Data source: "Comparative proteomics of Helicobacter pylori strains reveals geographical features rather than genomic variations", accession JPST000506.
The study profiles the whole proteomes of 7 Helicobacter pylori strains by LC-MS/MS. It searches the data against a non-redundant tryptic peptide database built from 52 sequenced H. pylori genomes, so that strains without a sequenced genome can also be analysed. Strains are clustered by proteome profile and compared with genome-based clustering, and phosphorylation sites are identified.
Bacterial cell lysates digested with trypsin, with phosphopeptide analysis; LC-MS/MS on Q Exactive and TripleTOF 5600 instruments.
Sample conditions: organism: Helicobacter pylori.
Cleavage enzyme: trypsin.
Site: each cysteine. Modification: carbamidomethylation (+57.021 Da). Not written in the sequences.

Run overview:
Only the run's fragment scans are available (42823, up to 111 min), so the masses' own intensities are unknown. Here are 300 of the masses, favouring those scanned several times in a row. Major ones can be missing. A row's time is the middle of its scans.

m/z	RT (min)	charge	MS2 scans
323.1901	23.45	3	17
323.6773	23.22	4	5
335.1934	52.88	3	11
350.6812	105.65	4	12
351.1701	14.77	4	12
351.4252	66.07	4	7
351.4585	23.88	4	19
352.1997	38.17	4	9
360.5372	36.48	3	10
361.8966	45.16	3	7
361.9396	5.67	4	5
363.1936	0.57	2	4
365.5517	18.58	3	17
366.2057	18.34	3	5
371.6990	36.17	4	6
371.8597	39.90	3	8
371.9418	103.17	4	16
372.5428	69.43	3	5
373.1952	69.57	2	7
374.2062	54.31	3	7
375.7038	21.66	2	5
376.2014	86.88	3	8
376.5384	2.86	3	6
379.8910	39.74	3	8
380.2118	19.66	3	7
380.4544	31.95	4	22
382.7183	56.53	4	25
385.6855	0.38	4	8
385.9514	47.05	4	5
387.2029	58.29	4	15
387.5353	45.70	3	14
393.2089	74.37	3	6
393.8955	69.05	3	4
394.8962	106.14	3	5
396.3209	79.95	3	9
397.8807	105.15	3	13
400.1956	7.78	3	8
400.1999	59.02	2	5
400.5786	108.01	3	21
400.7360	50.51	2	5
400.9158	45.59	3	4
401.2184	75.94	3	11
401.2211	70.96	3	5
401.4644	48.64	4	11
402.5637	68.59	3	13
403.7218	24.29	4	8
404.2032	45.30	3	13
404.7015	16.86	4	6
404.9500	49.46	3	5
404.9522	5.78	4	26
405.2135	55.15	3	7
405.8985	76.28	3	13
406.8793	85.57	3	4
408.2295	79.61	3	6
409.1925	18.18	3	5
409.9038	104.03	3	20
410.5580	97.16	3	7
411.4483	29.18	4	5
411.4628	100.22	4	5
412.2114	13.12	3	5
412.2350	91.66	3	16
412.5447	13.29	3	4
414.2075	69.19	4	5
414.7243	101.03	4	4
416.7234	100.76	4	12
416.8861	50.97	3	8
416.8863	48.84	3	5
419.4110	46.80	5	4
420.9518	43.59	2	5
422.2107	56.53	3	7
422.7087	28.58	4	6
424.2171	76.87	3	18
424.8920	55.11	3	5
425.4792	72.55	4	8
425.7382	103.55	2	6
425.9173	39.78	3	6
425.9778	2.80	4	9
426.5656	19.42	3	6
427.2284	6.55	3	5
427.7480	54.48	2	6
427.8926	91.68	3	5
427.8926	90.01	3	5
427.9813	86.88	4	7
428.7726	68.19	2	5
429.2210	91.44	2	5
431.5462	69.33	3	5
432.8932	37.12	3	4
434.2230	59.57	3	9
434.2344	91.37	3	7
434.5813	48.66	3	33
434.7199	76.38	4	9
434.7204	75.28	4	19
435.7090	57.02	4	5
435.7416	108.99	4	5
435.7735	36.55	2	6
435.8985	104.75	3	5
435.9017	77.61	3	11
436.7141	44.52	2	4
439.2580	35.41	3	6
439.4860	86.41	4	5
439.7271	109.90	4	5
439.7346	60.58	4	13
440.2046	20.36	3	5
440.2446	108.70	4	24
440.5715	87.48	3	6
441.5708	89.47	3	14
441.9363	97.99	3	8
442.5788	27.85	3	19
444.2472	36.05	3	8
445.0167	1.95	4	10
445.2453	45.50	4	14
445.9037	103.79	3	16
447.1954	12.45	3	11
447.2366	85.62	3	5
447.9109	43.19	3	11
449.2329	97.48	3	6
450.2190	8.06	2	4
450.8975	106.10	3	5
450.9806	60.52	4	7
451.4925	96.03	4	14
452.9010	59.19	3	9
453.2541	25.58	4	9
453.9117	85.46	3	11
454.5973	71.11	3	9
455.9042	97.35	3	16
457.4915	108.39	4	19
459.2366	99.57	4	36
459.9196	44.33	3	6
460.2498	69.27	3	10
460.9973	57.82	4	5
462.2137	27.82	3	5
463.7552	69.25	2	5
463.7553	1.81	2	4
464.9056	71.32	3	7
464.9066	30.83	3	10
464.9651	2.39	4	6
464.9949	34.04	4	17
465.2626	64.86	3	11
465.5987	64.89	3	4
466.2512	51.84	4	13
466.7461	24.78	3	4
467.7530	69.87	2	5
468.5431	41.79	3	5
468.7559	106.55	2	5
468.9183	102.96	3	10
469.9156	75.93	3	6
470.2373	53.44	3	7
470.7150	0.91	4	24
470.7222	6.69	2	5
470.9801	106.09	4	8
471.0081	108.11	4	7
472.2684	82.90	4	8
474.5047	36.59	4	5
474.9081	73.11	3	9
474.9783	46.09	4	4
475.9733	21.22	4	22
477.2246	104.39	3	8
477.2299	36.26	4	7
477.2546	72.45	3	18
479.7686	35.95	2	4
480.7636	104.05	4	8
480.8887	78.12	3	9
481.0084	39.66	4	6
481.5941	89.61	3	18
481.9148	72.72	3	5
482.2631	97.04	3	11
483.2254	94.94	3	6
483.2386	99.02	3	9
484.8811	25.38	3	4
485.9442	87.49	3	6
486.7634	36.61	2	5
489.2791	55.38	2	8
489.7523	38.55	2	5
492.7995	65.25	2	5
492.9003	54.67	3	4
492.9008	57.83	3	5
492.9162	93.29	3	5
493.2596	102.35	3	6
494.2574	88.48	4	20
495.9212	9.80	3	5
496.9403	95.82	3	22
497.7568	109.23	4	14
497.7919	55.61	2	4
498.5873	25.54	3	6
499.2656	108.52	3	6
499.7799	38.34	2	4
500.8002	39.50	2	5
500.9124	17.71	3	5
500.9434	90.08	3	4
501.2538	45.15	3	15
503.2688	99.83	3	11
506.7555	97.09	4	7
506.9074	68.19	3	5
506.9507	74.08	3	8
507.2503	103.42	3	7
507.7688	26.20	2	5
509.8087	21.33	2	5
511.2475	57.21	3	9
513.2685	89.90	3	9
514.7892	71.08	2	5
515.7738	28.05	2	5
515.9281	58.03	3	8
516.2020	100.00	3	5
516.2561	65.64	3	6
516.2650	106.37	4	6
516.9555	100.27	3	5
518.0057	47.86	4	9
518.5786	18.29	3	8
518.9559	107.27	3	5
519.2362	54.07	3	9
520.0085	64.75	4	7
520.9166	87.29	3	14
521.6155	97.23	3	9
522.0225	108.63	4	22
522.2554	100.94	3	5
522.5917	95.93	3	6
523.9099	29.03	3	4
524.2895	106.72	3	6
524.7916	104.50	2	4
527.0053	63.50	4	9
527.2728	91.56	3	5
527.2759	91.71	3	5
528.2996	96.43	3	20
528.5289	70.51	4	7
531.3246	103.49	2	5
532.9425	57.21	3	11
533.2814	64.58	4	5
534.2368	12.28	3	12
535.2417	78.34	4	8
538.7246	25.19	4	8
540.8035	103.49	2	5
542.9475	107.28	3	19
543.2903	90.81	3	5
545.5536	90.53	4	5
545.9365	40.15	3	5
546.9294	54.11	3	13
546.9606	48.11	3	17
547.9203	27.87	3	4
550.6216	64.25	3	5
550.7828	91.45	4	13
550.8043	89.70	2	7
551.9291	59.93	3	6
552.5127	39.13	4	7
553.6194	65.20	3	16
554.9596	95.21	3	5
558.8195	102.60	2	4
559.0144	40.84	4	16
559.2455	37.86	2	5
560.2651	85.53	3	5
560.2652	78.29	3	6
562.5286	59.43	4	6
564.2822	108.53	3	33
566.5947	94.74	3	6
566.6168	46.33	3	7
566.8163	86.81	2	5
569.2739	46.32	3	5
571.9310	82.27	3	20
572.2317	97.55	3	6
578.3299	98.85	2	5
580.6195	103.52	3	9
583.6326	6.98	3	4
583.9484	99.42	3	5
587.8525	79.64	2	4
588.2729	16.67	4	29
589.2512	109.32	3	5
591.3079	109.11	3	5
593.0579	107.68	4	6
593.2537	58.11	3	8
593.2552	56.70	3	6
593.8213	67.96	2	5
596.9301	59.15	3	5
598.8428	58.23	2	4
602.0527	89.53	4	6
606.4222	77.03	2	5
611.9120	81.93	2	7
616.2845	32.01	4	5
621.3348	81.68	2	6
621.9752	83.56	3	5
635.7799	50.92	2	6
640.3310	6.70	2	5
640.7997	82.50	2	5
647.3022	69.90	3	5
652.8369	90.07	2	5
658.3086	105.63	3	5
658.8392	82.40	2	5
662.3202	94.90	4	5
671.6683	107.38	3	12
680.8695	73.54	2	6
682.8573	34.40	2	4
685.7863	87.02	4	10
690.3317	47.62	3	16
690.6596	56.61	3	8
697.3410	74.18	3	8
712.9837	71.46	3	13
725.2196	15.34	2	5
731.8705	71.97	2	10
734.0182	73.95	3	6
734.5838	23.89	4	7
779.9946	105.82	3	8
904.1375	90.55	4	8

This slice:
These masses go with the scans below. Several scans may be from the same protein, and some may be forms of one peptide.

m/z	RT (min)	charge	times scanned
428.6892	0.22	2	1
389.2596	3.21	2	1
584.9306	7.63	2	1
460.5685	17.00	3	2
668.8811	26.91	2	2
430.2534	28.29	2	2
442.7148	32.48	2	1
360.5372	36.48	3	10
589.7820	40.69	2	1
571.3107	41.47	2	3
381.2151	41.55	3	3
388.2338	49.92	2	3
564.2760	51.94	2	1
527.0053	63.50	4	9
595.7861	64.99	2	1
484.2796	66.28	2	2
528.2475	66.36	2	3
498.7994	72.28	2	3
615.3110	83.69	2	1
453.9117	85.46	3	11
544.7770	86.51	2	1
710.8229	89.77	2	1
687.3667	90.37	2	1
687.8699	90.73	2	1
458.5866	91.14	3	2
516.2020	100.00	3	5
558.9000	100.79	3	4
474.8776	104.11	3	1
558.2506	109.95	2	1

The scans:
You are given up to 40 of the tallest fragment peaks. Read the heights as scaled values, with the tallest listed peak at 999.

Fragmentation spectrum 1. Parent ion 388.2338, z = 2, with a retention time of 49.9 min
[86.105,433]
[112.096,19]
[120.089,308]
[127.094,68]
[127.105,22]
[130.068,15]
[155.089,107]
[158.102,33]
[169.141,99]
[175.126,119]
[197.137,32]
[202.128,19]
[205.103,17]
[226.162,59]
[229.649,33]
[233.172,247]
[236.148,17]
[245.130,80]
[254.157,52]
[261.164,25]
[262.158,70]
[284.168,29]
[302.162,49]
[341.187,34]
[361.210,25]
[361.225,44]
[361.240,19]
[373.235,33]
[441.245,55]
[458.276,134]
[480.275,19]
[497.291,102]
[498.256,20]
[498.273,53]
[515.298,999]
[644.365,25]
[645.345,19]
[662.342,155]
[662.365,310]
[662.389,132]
Top candidate: IFGPVSR
Probability: 0.99
Competing matches: none in contention
Fragment assignments: {"y5": 515.298, "y6": 662.365, "y4": 458.276, "y5-H2O": 497.291, "y2-NH3": 245.130, "y2": 262.158, "y4-NH3": 441.245, "y5-NH3": 498.273, "y3": 361.225, "int GPVS": 341.187, "b2": 261.164, "y6-H2O": 644.365, "y6-NH3": 645.345}

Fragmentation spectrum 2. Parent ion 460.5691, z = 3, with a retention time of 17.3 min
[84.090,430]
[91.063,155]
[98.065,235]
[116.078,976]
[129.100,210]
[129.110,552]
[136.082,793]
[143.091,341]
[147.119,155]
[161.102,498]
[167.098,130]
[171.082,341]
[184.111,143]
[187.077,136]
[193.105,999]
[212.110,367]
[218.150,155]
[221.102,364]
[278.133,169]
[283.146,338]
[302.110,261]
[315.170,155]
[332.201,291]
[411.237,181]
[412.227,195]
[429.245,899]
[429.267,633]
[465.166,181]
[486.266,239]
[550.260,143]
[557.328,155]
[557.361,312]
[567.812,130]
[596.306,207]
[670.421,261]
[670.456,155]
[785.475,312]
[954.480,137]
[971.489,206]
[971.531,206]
Top candidate: STGYGEDLKPNAK
Probability: 0.90
Competing matches: none in contention
Fragment assignments: {"y4": 429.245, "y6": 670.421, "y9 2+": 486.266, "y11 2+": 596.306, "y9": 971.531, "y4-H2O": 411.237, "y2": 218.150, "y3-NH3": 315.170, "y9-NH3": 954.480}

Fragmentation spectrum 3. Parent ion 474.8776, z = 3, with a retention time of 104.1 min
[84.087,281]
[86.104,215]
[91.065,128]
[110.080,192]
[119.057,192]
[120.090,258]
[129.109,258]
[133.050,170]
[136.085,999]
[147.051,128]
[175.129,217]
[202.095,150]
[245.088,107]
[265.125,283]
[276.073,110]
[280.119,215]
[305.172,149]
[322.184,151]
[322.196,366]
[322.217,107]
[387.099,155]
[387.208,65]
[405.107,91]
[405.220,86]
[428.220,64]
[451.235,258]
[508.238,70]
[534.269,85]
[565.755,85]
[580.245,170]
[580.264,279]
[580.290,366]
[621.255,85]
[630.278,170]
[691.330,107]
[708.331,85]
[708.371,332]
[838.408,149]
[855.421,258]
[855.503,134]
Top candidate: YEDCFKEEFR
Probability: 0.99
Competing matches: none in contention
Fragment assignments: {"y5": 708.371, "y4": 580.264, "y3": 451.235, "y6": 855.421, "y9 2+": 630.278, "int EDC-H2O": 387.099, "y2": 322.184, "y6-NH3": 838.408, "y5-NH3": 691.330, "int EDC": 405.107, "y8 2+": 565.755, "y9-H2O 2+": 621.255, "y7 2+": 508.238, "y6 2+": 428.220}

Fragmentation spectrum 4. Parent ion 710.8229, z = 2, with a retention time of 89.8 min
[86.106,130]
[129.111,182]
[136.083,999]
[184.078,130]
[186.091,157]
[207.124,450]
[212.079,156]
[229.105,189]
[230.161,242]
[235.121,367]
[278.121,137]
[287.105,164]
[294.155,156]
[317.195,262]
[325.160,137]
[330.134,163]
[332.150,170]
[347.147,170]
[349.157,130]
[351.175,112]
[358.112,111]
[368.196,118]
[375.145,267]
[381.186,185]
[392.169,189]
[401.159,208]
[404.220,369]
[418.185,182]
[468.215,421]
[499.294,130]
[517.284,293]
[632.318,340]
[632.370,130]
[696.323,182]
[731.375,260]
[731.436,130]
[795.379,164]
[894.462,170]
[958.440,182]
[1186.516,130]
Top candidate: YANNYVDLSSM(+15.99)K
Probability: 0.90
Competing matches: none in contention
Fragment assignments: {"y4": 468.215, "y3": 381.186, "y6": 696.323, "y8": 958.440, "y8-CH4SO": 894.462, "y7": 795.379, "b3": 349.157}

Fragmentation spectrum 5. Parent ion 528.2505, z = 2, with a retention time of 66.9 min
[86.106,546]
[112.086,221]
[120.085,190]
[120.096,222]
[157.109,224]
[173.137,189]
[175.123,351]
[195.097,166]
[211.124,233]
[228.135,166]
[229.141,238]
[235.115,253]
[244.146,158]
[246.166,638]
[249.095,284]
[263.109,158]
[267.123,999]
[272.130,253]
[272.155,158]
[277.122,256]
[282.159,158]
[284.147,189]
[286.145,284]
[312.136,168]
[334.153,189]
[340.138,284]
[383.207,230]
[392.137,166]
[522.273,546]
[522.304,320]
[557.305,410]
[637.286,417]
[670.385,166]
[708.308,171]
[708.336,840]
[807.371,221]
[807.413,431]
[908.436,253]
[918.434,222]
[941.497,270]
Top candidate: M(+15.99)TVADFEAR
Probability: 0.99
Competing matches: none in contention
Fragment assignments: {"y6": 708.336, "y4": 522.273, "y7": 807.413, "y5": 637.286, "y1": 175.123, "b2": 249.095, "int VAD": 286.145, "y8": 908.436, "y1-H2O": 157.109, "imm F": 120.085}

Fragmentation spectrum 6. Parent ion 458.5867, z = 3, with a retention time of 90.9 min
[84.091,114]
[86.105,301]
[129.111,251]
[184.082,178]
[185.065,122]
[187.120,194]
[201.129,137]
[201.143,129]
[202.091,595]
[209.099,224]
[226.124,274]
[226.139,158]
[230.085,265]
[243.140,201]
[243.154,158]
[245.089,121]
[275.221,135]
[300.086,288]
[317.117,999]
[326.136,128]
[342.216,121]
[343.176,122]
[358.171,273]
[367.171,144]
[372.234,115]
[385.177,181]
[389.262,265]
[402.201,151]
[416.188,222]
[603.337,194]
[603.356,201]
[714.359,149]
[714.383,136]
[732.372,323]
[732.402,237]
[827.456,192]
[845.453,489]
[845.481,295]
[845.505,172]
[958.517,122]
Top candidate: VSNDILEDVNKK
Probability: 0.90
Competing matches: none in contention
Fragment assignments: {"y7": 845.481, "y6": 732.402, "y5": 603.337, "y7-H2O": 827.456, "y6-H2O": 714.383}

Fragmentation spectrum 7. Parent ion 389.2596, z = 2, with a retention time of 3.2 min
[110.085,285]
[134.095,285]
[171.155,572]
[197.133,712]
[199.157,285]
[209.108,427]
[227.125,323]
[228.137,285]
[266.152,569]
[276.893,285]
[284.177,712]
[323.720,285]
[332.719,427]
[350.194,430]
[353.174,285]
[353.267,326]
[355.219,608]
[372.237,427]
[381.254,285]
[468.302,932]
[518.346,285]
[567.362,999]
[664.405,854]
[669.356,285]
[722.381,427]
Top candidate: IPVIAHK
Probability: 0.98
Competing matches: none in contention
Fragment assignments: {"y5": 567.362, "y4": 468.302, "y6": 664.405, "y2": 284.177}

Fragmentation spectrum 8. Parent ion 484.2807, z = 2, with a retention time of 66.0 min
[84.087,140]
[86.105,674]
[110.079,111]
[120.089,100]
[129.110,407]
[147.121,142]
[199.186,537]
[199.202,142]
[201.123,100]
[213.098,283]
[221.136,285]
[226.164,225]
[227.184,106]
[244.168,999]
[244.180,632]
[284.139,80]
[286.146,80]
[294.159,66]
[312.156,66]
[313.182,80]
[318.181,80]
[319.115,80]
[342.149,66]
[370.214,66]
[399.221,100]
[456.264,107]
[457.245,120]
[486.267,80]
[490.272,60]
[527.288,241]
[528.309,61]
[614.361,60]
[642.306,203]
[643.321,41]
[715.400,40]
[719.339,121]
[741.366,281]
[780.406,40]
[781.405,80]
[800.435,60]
Top candidate: LIVDAPDPK
Probability: 0.99
Competing matches: none in contention
Fragment assignments: {"y2": 244.168, "y7": 741.366, "y5": 527.288, "y6": 642.306, "int IVDA": 399.221}

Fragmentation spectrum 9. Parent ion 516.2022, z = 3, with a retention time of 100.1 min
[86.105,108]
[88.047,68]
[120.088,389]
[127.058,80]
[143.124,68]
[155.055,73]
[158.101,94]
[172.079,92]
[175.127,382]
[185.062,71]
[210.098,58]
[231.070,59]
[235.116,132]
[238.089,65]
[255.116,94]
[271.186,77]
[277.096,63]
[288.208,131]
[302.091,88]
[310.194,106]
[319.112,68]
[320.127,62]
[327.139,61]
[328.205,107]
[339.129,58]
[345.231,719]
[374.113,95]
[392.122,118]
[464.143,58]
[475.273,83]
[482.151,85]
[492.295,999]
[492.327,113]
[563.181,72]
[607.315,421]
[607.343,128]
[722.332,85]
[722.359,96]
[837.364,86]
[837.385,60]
Top candidate: GNM(+15.99)EDM(+15.99)DDDFGLR
Probability: 0.99
Competing matches: none in contention
Fragment assignments: {"y4": 492.295, "y3": 345.231, "y5": 607.315, "y2": 288.208, "y3-NH3": 328.205, "y6": 722.359, "y7": 837.364, "y4-NH3": 475.273, "b5": 563.181, "b3": 319.112, "int DFG": 320.127}

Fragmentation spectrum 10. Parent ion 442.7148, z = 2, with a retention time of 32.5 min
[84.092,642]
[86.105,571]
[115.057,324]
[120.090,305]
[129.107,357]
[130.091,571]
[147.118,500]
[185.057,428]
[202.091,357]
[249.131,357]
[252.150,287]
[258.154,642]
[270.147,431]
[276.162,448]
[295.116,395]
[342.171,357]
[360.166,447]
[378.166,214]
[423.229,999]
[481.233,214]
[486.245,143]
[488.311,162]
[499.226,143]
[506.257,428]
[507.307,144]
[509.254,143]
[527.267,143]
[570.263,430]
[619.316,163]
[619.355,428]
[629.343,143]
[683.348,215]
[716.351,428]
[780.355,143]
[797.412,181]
Top candidate: SNLM(+15.99)FEK
Probability: 0.90
Competing matches: none in contention
Fragment assignments: {"y3": 423.229, "y4": 570.263, "b2-NH3": 185.057, "y5 2+": 342.171, "y5": 683.348, "y6-NH3": 780.355}

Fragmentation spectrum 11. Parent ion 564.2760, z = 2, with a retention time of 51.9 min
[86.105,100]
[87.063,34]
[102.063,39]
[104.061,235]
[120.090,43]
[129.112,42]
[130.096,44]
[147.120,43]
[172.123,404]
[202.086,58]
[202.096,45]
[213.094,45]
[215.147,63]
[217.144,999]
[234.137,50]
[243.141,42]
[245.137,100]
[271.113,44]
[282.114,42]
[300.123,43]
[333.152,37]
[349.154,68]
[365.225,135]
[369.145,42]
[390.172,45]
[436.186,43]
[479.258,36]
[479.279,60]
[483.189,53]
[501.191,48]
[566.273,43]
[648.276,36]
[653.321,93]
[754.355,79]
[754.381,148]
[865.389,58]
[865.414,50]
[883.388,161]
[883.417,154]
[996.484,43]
Top candidate: MLETSSNFAK
Probability: 0.99
Competing matches: none in contention
Fragment assignments: {"y8": 883.417, "y7": 754.381, "y3": 365.225, "y6": 653.321, "y8-H2O": 865.414, "y9": 996.484, "y4": 479.258}

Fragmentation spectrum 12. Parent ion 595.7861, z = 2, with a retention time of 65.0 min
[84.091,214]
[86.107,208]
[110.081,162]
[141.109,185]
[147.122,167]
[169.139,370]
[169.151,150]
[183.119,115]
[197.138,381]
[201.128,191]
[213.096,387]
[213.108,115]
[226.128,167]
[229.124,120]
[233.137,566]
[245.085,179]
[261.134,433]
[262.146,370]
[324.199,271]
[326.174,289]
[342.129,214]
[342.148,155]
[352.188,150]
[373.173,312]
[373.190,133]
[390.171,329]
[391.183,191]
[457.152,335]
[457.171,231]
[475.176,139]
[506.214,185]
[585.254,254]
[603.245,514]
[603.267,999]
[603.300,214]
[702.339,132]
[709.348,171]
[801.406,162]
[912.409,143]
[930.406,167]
Top candidate: M(+15.99)LEVVPDEDK
Probability: 0.99
Competing matches: none in contention
Fragment assignments: {"y5": 603.267, "a2": 233.137, "b2": 261.134, "y2": 262.146, "b3": 390.171, "y3-H2O": 373.173, "b3-CH4SO": 326.174, "y5-H2O": 585.254, "int PDE": 342.129, "y3": 391.183, "y4": 506.214, "y7": 801.406, "y6": 702.339}

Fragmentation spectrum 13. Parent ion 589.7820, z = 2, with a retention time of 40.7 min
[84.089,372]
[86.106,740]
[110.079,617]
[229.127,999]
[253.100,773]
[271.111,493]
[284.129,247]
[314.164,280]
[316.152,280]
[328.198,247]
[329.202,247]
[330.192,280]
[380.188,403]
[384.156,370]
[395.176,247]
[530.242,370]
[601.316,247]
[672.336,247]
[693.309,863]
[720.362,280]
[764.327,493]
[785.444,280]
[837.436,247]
Top candidate: VSDLAYMHDK
Probability: 0.90
Competing matches: none in contention
Fragment assignments: {"y5": 693.309, "y6": 764.327, "y4": 530.242, "int SDL": 316.152, "b3-H2O": 284.129}

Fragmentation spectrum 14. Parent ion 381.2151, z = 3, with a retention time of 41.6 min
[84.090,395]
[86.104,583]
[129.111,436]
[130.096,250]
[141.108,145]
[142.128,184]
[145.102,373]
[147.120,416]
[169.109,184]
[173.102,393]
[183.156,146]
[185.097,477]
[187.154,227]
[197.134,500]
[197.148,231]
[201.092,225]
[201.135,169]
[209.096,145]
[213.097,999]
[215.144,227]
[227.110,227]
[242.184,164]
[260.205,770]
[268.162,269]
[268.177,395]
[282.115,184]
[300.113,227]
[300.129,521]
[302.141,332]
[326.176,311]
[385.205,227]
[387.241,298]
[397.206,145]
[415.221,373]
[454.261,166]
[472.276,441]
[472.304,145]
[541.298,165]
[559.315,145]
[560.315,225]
Top candidate: ITAEPASPDLK
Probability: 0.90
Competing matches: none in contention
Fragment assignments: {"y4": 472.276, "b4": 415.221, "b3-H2O": 268.162, "y4-H2O": 454.261, "y5-H2O": 541.298, "b4-H2O": 397.206, "y5": 559.315}

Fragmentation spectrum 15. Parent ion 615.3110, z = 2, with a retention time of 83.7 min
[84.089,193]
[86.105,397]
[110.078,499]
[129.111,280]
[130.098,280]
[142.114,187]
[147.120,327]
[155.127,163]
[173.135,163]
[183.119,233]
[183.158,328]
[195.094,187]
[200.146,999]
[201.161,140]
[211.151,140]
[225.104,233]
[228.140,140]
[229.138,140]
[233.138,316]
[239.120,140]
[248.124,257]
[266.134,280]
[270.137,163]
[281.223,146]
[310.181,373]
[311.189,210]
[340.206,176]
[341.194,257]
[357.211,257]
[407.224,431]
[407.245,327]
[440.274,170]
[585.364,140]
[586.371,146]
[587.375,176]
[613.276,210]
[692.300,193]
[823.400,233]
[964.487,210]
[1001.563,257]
Top candidate: AGHSLEDLPYK
Probability: 0.90
Competing matches: none in contention
Fragment assignments: {"y3": 407.224, "y2": 310.181, "b8": 823.400, "y8": 964.487, "b7-H2O": 692.300}

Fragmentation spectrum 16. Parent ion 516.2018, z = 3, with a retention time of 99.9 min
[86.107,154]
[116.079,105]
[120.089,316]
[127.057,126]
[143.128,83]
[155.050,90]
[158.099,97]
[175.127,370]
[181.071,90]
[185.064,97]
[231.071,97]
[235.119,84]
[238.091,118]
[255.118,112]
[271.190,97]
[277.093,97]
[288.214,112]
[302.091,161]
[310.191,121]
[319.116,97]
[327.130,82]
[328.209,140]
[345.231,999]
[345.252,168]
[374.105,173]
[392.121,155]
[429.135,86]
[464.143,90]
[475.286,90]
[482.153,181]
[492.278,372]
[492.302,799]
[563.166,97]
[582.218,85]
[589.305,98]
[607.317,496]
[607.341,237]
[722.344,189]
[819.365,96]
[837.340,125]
Same precursor as scan 9 and at about the same time. The peaks in common include scan 9's y3, y4, y5 and y6.
Top candidate: GNM(+15.99)EDM(+15.99)DDDFGLR
Probability: 0.90
Competing matches: none in contention
Fragment assignments: {"y3": 345.231, "y4": 492.302, "y5": 607.317, "y6": 722.344, "y5-H2O": 589.305, "b5": 563.166, "y7-H2O": 819.365}

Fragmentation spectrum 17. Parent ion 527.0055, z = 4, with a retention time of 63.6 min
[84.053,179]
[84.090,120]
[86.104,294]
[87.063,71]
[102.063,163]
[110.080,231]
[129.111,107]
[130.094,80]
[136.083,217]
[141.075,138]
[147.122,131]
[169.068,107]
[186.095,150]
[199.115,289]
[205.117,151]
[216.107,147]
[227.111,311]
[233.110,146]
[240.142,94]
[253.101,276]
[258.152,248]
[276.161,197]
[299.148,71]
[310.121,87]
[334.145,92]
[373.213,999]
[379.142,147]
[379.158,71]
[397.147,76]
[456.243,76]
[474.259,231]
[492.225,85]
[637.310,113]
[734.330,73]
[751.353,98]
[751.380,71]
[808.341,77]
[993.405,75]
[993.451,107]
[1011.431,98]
Top candidate: ANSQTIHDGSIETNYTPEK
Probability: 0.90
Competing matches: none in contention
Fragment assignments: {"y3": 373.213, "y4": 474.259, "y2": 276.161, "y5": 637.310, "b10-H2O": 993.451, "y6": 751.353, "b10": 1011.431, "int HDGS": 397.147, "y4-H2O": 456.243, "y6-NH3": 734.330, "int TNY": 379.158}

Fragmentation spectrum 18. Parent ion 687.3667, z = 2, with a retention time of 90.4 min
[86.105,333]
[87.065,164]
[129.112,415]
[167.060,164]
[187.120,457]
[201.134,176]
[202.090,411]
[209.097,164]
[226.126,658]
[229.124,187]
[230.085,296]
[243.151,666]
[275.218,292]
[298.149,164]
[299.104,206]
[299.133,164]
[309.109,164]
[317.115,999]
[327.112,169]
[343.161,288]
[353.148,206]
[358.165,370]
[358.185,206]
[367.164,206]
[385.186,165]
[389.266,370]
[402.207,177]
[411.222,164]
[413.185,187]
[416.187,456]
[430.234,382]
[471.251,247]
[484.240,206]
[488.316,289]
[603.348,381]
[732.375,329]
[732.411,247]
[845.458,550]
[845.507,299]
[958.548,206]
Top candidate: VSNDILEDVNKK
Probability: 0.90
Competing matches: none in contention
Fragment assignments: {"y7": 845.458, "y5": 603.348, "y6": 732.375, "y4": 488.316, "y6-NH3 2+": 358.185, "y8": 958.548}

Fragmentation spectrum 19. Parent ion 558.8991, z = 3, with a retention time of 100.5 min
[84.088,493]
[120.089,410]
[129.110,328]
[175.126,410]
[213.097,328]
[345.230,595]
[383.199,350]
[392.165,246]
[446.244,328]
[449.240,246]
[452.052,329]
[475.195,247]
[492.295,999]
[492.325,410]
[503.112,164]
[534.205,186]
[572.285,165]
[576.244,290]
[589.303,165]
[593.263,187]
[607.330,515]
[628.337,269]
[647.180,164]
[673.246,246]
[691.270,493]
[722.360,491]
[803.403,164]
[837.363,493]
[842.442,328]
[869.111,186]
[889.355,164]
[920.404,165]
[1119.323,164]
Against scan 9, the neutral mass is about 128.09 Da heavier. The peaks in common include that scan's y3, y4, y5, y6 and y7. Shifted by that mass: that scan's b5 to 691.270 (b6 here).
Top candidate: KGNM(+15.99)EDM(+15.99)DDDFGLR
Probability: 0.99
Competing matches: none in contention
Fragment assignments: {"y4": 492.295, "y3": 345.230, "y5": 607.330, "b6": 691.270, "y7": 837.363, "y6": 722.360, "b5": 576.244, "y5-H2O": 589.303}

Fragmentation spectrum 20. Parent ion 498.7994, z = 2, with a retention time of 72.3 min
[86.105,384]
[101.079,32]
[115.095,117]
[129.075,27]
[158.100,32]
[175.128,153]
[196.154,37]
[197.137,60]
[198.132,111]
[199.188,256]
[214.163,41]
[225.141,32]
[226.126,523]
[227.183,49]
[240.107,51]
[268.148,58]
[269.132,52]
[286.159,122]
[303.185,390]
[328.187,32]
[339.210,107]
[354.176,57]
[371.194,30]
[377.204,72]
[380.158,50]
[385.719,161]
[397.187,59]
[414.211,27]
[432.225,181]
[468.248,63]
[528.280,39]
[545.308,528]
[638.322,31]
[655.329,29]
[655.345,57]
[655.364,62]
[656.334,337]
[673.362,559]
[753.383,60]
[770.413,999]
Top candidate: ILPQIEQR
Probability: 0.99
Competing matches: none in contention
Fragment assignments: {"y6": 770.413, "y5": 673.362, "y4": 545.308, "y2": 303.185, "y5-NH3": 656.334, "y3": 432.225, "y6 2+": 385.719, "y6-NH3 2+": 377.204, "int PQIE": 468.248, "y6-NH3": 753.383, "y5-H2O": 655.345, "y4-NH3": 528.280, "y5-H2O 2+": 328.187, "int QIE": 371.194, "y3-H2O": 414.211}

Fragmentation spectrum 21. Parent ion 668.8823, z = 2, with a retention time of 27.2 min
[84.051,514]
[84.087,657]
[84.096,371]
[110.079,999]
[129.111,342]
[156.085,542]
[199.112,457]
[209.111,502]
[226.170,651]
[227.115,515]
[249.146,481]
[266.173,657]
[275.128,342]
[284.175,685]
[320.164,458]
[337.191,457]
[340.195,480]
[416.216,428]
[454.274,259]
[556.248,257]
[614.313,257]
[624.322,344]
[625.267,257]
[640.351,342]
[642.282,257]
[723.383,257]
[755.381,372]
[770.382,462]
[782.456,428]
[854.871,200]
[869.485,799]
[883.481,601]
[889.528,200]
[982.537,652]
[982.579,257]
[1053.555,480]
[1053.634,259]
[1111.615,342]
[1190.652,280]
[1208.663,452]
Top candidate: KPELSSQLVAHK
Probability: 0.99
Competing matches: none in contention
Fragment assignments: {"y8": 869.485, "y2": 284.175, "b8": 883.481, "b3-H2O": 337.191, "y11": 1208.663, "int LSSQ": 416.216, "y7": 782.456, "y10": 1111.615, "b11": 1190.652, "y4": 454.274, "y9": 982.579}

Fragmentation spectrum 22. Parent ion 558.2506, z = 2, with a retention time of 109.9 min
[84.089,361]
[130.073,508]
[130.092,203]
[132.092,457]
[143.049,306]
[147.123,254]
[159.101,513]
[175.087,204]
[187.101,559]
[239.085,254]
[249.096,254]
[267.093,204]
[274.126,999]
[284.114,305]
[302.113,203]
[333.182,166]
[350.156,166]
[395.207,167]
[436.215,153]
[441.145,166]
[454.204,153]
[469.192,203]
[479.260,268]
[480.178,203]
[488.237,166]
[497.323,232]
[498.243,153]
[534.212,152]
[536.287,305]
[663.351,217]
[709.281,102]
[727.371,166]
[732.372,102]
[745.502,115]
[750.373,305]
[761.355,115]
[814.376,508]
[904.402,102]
Top candidate: DWSTM(+15.99)NFAK
Probability: 0.90
Competing matches: none in contention
Fragment assignments: {"y7": 814.376, "y7-CH4SO": 750.373, "y4": 479.260, "b2": 302.113}

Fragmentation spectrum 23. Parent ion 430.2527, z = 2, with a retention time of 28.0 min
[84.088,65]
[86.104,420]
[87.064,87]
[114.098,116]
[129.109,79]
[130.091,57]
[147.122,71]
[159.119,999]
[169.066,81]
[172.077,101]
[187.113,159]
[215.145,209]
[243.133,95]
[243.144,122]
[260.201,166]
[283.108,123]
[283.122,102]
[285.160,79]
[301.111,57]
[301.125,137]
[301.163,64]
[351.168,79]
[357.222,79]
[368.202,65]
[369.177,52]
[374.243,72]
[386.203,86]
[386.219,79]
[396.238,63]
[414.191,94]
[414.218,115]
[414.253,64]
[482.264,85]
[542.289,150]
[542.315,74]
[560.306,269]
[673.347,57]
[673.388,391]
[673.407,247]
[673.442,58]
Top candidate: SVIEGNLK
Probability: 0.95
Competing matches: none in contention
Fragment assignments: {"y6": 673.388, "y5": 560.306, "y2": 260.201, "y5-H2O": 542.289, "y3": 374.243}

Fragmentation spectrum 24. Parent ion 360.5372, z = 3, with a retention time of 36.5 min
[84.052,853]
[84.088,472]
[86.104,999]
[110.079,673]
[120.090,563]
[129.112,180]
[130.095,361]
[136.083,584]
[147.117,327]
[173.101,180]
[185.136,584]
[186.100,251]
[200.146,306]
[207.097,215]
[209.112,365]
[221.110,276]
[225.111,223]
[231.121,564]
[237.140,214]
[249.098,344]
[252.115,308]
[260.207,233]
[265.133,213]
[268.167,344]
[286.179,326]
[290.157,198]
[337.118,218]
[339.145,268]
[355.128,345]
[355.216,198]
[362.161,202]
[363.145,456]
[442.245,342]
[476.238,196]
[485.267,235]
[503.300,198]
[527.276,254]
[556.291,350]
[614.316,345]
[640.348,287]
Top candidate: IATYQENLK
Probability: 0.60
Competing matches: none in contention
Fragment assignments: {"y5-NH3": 614.316, "b3-H2O": 268.167, "b3": 286.179, "y4-H2O": 485.267}

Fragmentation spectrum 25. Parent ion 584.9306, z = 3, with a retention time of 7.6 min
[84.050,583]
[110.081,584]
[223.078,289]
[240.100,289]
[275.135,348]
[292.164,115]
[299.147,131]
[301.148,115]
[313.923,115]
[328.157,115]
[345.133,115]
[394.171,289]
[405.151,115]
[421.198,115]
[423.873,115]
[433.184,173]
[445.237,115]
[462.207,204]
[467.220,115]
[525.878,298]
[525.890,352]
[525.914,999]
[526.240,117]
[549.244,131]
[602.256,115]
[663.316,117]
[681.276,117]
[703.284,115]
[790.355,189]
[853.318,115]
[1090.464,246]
Top candidate: unassigned

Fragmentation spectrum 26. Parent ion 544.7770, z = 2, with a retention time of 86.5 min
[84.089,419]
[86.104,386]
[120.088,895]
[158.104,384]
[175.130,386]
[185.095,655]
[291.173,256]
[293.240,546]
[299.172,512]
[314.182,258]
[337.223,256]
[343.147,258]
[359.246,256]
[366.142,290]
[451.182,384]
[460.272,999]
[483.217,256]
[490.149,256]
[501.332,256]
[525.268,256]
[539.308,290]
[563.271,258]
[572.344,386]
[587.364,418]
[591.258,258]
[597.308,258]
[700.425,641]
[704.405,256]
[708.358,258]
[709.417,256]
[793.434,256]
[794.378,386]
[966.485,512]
Top candidate: no reliable match

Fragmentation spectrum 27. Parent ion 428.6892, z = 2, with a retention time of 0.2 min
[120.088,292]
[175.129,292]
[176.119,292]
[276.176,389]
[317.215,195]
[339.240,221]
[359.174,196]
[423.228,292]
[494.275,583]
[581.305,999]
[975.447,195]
Top candidate: DCSAFTR
Probability: 0.99
Competing matches: none in contention
Fragment assignments: {"y5": 581.305, "y4": 494.275, "y3": 423.228}

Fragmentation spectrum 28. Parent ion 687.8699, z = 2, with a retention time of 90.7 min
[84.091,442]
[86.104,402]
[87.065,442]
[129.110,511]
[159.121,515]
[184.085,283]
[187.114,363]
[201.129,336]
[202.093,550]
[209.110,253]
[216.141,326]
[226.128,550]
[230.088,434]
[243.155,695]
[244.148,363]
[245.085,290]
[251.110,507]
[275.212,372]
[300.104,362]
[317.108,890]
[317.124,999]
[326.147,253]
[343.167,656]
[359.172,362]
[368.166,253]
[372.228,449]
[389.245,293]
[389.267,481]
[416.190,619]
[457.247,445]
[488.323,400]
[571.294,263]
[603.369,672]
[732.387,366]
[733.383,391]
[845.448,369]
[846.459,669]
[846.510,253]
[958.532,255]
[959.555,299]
Top candidate: none found

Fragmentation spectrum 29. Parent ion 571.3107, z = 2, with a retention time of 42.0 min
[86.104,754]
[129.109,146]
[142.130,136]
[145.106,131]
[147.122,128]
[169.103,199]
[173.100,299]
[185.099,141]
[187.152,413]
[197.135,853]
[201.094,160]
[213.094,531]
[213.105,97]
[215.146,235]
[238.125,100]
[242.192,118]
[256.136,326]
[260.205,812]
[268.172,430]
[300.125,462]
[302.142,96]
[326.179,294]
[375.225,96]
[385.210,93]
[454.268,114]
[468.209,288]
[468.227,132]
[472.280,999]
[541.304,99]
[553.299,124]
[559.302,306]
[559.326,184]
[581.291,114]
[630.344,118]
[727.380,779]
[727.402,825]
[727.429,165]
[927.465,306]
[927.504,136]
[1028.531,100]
Top candidate: ITAEPASPDLK
Probability: 0.99
Competing matches: none in contention
Fragment assignments: {"y4": 472.280, "y7": 727.402, "y5": 559.302, "y9": 927.465, "int PASPD": 468.209, "y6": 630.344, "y4-H2O": 454.268, "int PASPDL": 581.291, "y10": 1028.531, "y5-H2O": 541.304, "y3": 375.225}

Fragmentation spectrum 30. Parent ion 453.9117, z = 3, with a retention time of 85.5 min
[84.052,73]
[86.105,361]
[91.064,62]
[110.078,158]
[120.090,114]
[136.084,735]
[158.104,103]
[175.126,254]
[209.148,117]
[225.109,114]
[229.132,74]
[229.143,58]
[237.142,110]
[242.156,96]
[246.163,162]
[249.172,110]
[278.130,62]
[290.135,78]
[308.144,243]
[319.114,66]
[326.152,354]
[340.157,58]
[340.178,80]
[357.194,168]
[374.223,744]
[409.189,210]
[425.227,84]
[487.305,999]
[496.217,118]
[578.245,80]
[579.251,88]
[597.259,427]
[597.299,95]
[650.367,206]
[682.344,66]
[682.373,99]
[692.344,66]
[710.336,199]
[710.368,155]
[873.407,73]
Top candidate: TSHVGDLYLQAR
Probability: 0.90
Competing matches: none in contention
Fragment assignments: {"y4": 487.305, "b6": 597.259, "b3": 326.152, "y5": 650.367, "b7": 710.336, "y3-NH3": 357.194, "b6-H2O": 579.251, "b6-H2O 2+": 290.135, "y2-NH3": 229.132, "b8": 873.407, "b7-H2O": 692.344}

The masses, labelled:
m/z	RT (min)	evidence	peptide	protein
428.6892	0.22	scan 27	DCSAFTR	Lipoprotein (A0ABD7CBN2)
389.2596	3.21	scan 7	IPVIAHK	hopF
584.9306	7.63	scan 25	unknown	-
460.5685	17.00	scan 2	STGYGEDLKPNAK	Lipoprotein (A0ABD7CBN2)
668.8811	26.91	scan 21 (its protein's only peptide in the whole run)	KPELSSQLVAHK	Secreted protein involved in flagellar motility (A0A238GW57) (rests on one peptide)
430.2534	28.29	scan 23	SVIEGNLK	Methyl-accepting chemotaxis protein (A0ABD6HHP7)
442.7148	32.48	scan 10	SNLM(+15.99)FEK	Sodium:calcium antiporter (A0AB36S3F7)
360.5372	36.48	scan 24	IATYQENLK (uncertain)	Outer membrane protein (A0AAE5NYF9), if the peptide is right
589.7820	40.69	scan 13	VSDLAYMHDK	Lipoprotein (A0ABD7CBN2)
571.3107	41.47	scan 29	ITAEPASPDLK	a variant or close relative of Methyl-accepting chemotaxis protein (A0ABD6HHP7)
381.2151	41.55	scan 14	ITAEPASPDLK	a variant or close relative of Methyl-accepting chemotaxis protein (A0ABD6HHP7)
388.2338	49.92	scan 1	IFGPVSR	rplN
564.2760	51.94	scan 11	MLETSSNFAK	Methyl-accepting chemotaxis protein (A0ABD6HHP7)
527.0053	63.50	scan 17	ANSQTIHDGSIETNYTPEK	mqo
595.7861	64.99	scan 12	M(+15.99)LEVVPDEDK	Flagellar M-ring protein (A0A2A6XDU5)
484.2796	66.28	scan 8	LIVDAPDPK	Sodium:calcium antiporter (A0AB36S3F7)
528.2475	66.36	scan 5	M(+15.99)TVADFEAR	DUF1104 domain-containing protein (A0A7K1P0Q4)
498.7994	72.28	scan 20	ILPQIEQR	Outer membrane protein (A0AAE5NYF9)
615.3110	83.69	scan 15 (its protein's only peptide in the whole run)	AGHSLEDLPYK	Amino acid permease (A0AAN1JYJ1) (rests on one peptide)
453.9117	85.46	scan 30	TSHVGDLYLQAR	DnaJ domain-containing protein (A0AAE7P6F6)
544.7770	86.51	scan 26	unknown	-
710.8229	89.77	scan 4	YANNYVDLSSM(+15.99)K	Lipoprotein (A0ABD7CBN2)
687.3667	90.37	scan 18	VSNDILEDVNKK	Methyl-accepting chemotaxis protein (A0ABD6HHP7)
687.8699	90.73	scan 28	unknown	-
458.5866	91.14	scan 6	VSNDILEDVNKK	Methyl-accepting chemotaxis protein (A0ABD6HHP7)
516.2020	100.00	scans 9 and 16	GNM(+15.99)EDM(+15.99)DDDFGLR	DUF1104 domain-containing protein (A0A7K1P0Q4)
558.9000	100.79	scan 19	KGNM(+15.99)EDM(+15.99)DDDFGLR	DUF1104 domain-containing protein (A0A7K1P0Q4)
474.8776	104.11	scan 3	YEDCFKEEFR	2-nitropropane dioxygenase (A0A0B2E3F3)
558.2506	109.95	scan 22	DWSTM(+15.99)NFAK	mqo

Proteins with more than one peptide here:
- Scans 2, 4, 13 and 27: 4 peptides of Lipoprotein (HGK51_00405, A0ABD7CBN2). These scans cover residues 91-103, 190-199, 314-320 and 340-351 of its 457 residues.
- Scans 5, 9, 16 and 19: 3 peptides of DUF1104 domain-containing protein (F7218_05370, A0A7K1P0Q4). These scans cover residues 80-88 and 98-111 of its 156 residues.
- Scans 6, 11, 14, 18, 23 and 29: 4 peptides of Methyl-accepting chemotaxis protein (F7209_00880, A0ABD6HHP7) or of its close relatives.
- Scans 8 and 10: 2 peptides of Sodium:calcium antiporter (BB468_04475, A0AB36S3F7). These scans cover residues 104-110 and 131-139 of its 522 residues.
- Scans 17 and 22: 2 peptides of Malate:quinone oxidoreductase (mqo, O24913). These scans cover residues 50-68 and 161-169 of its 450 residues.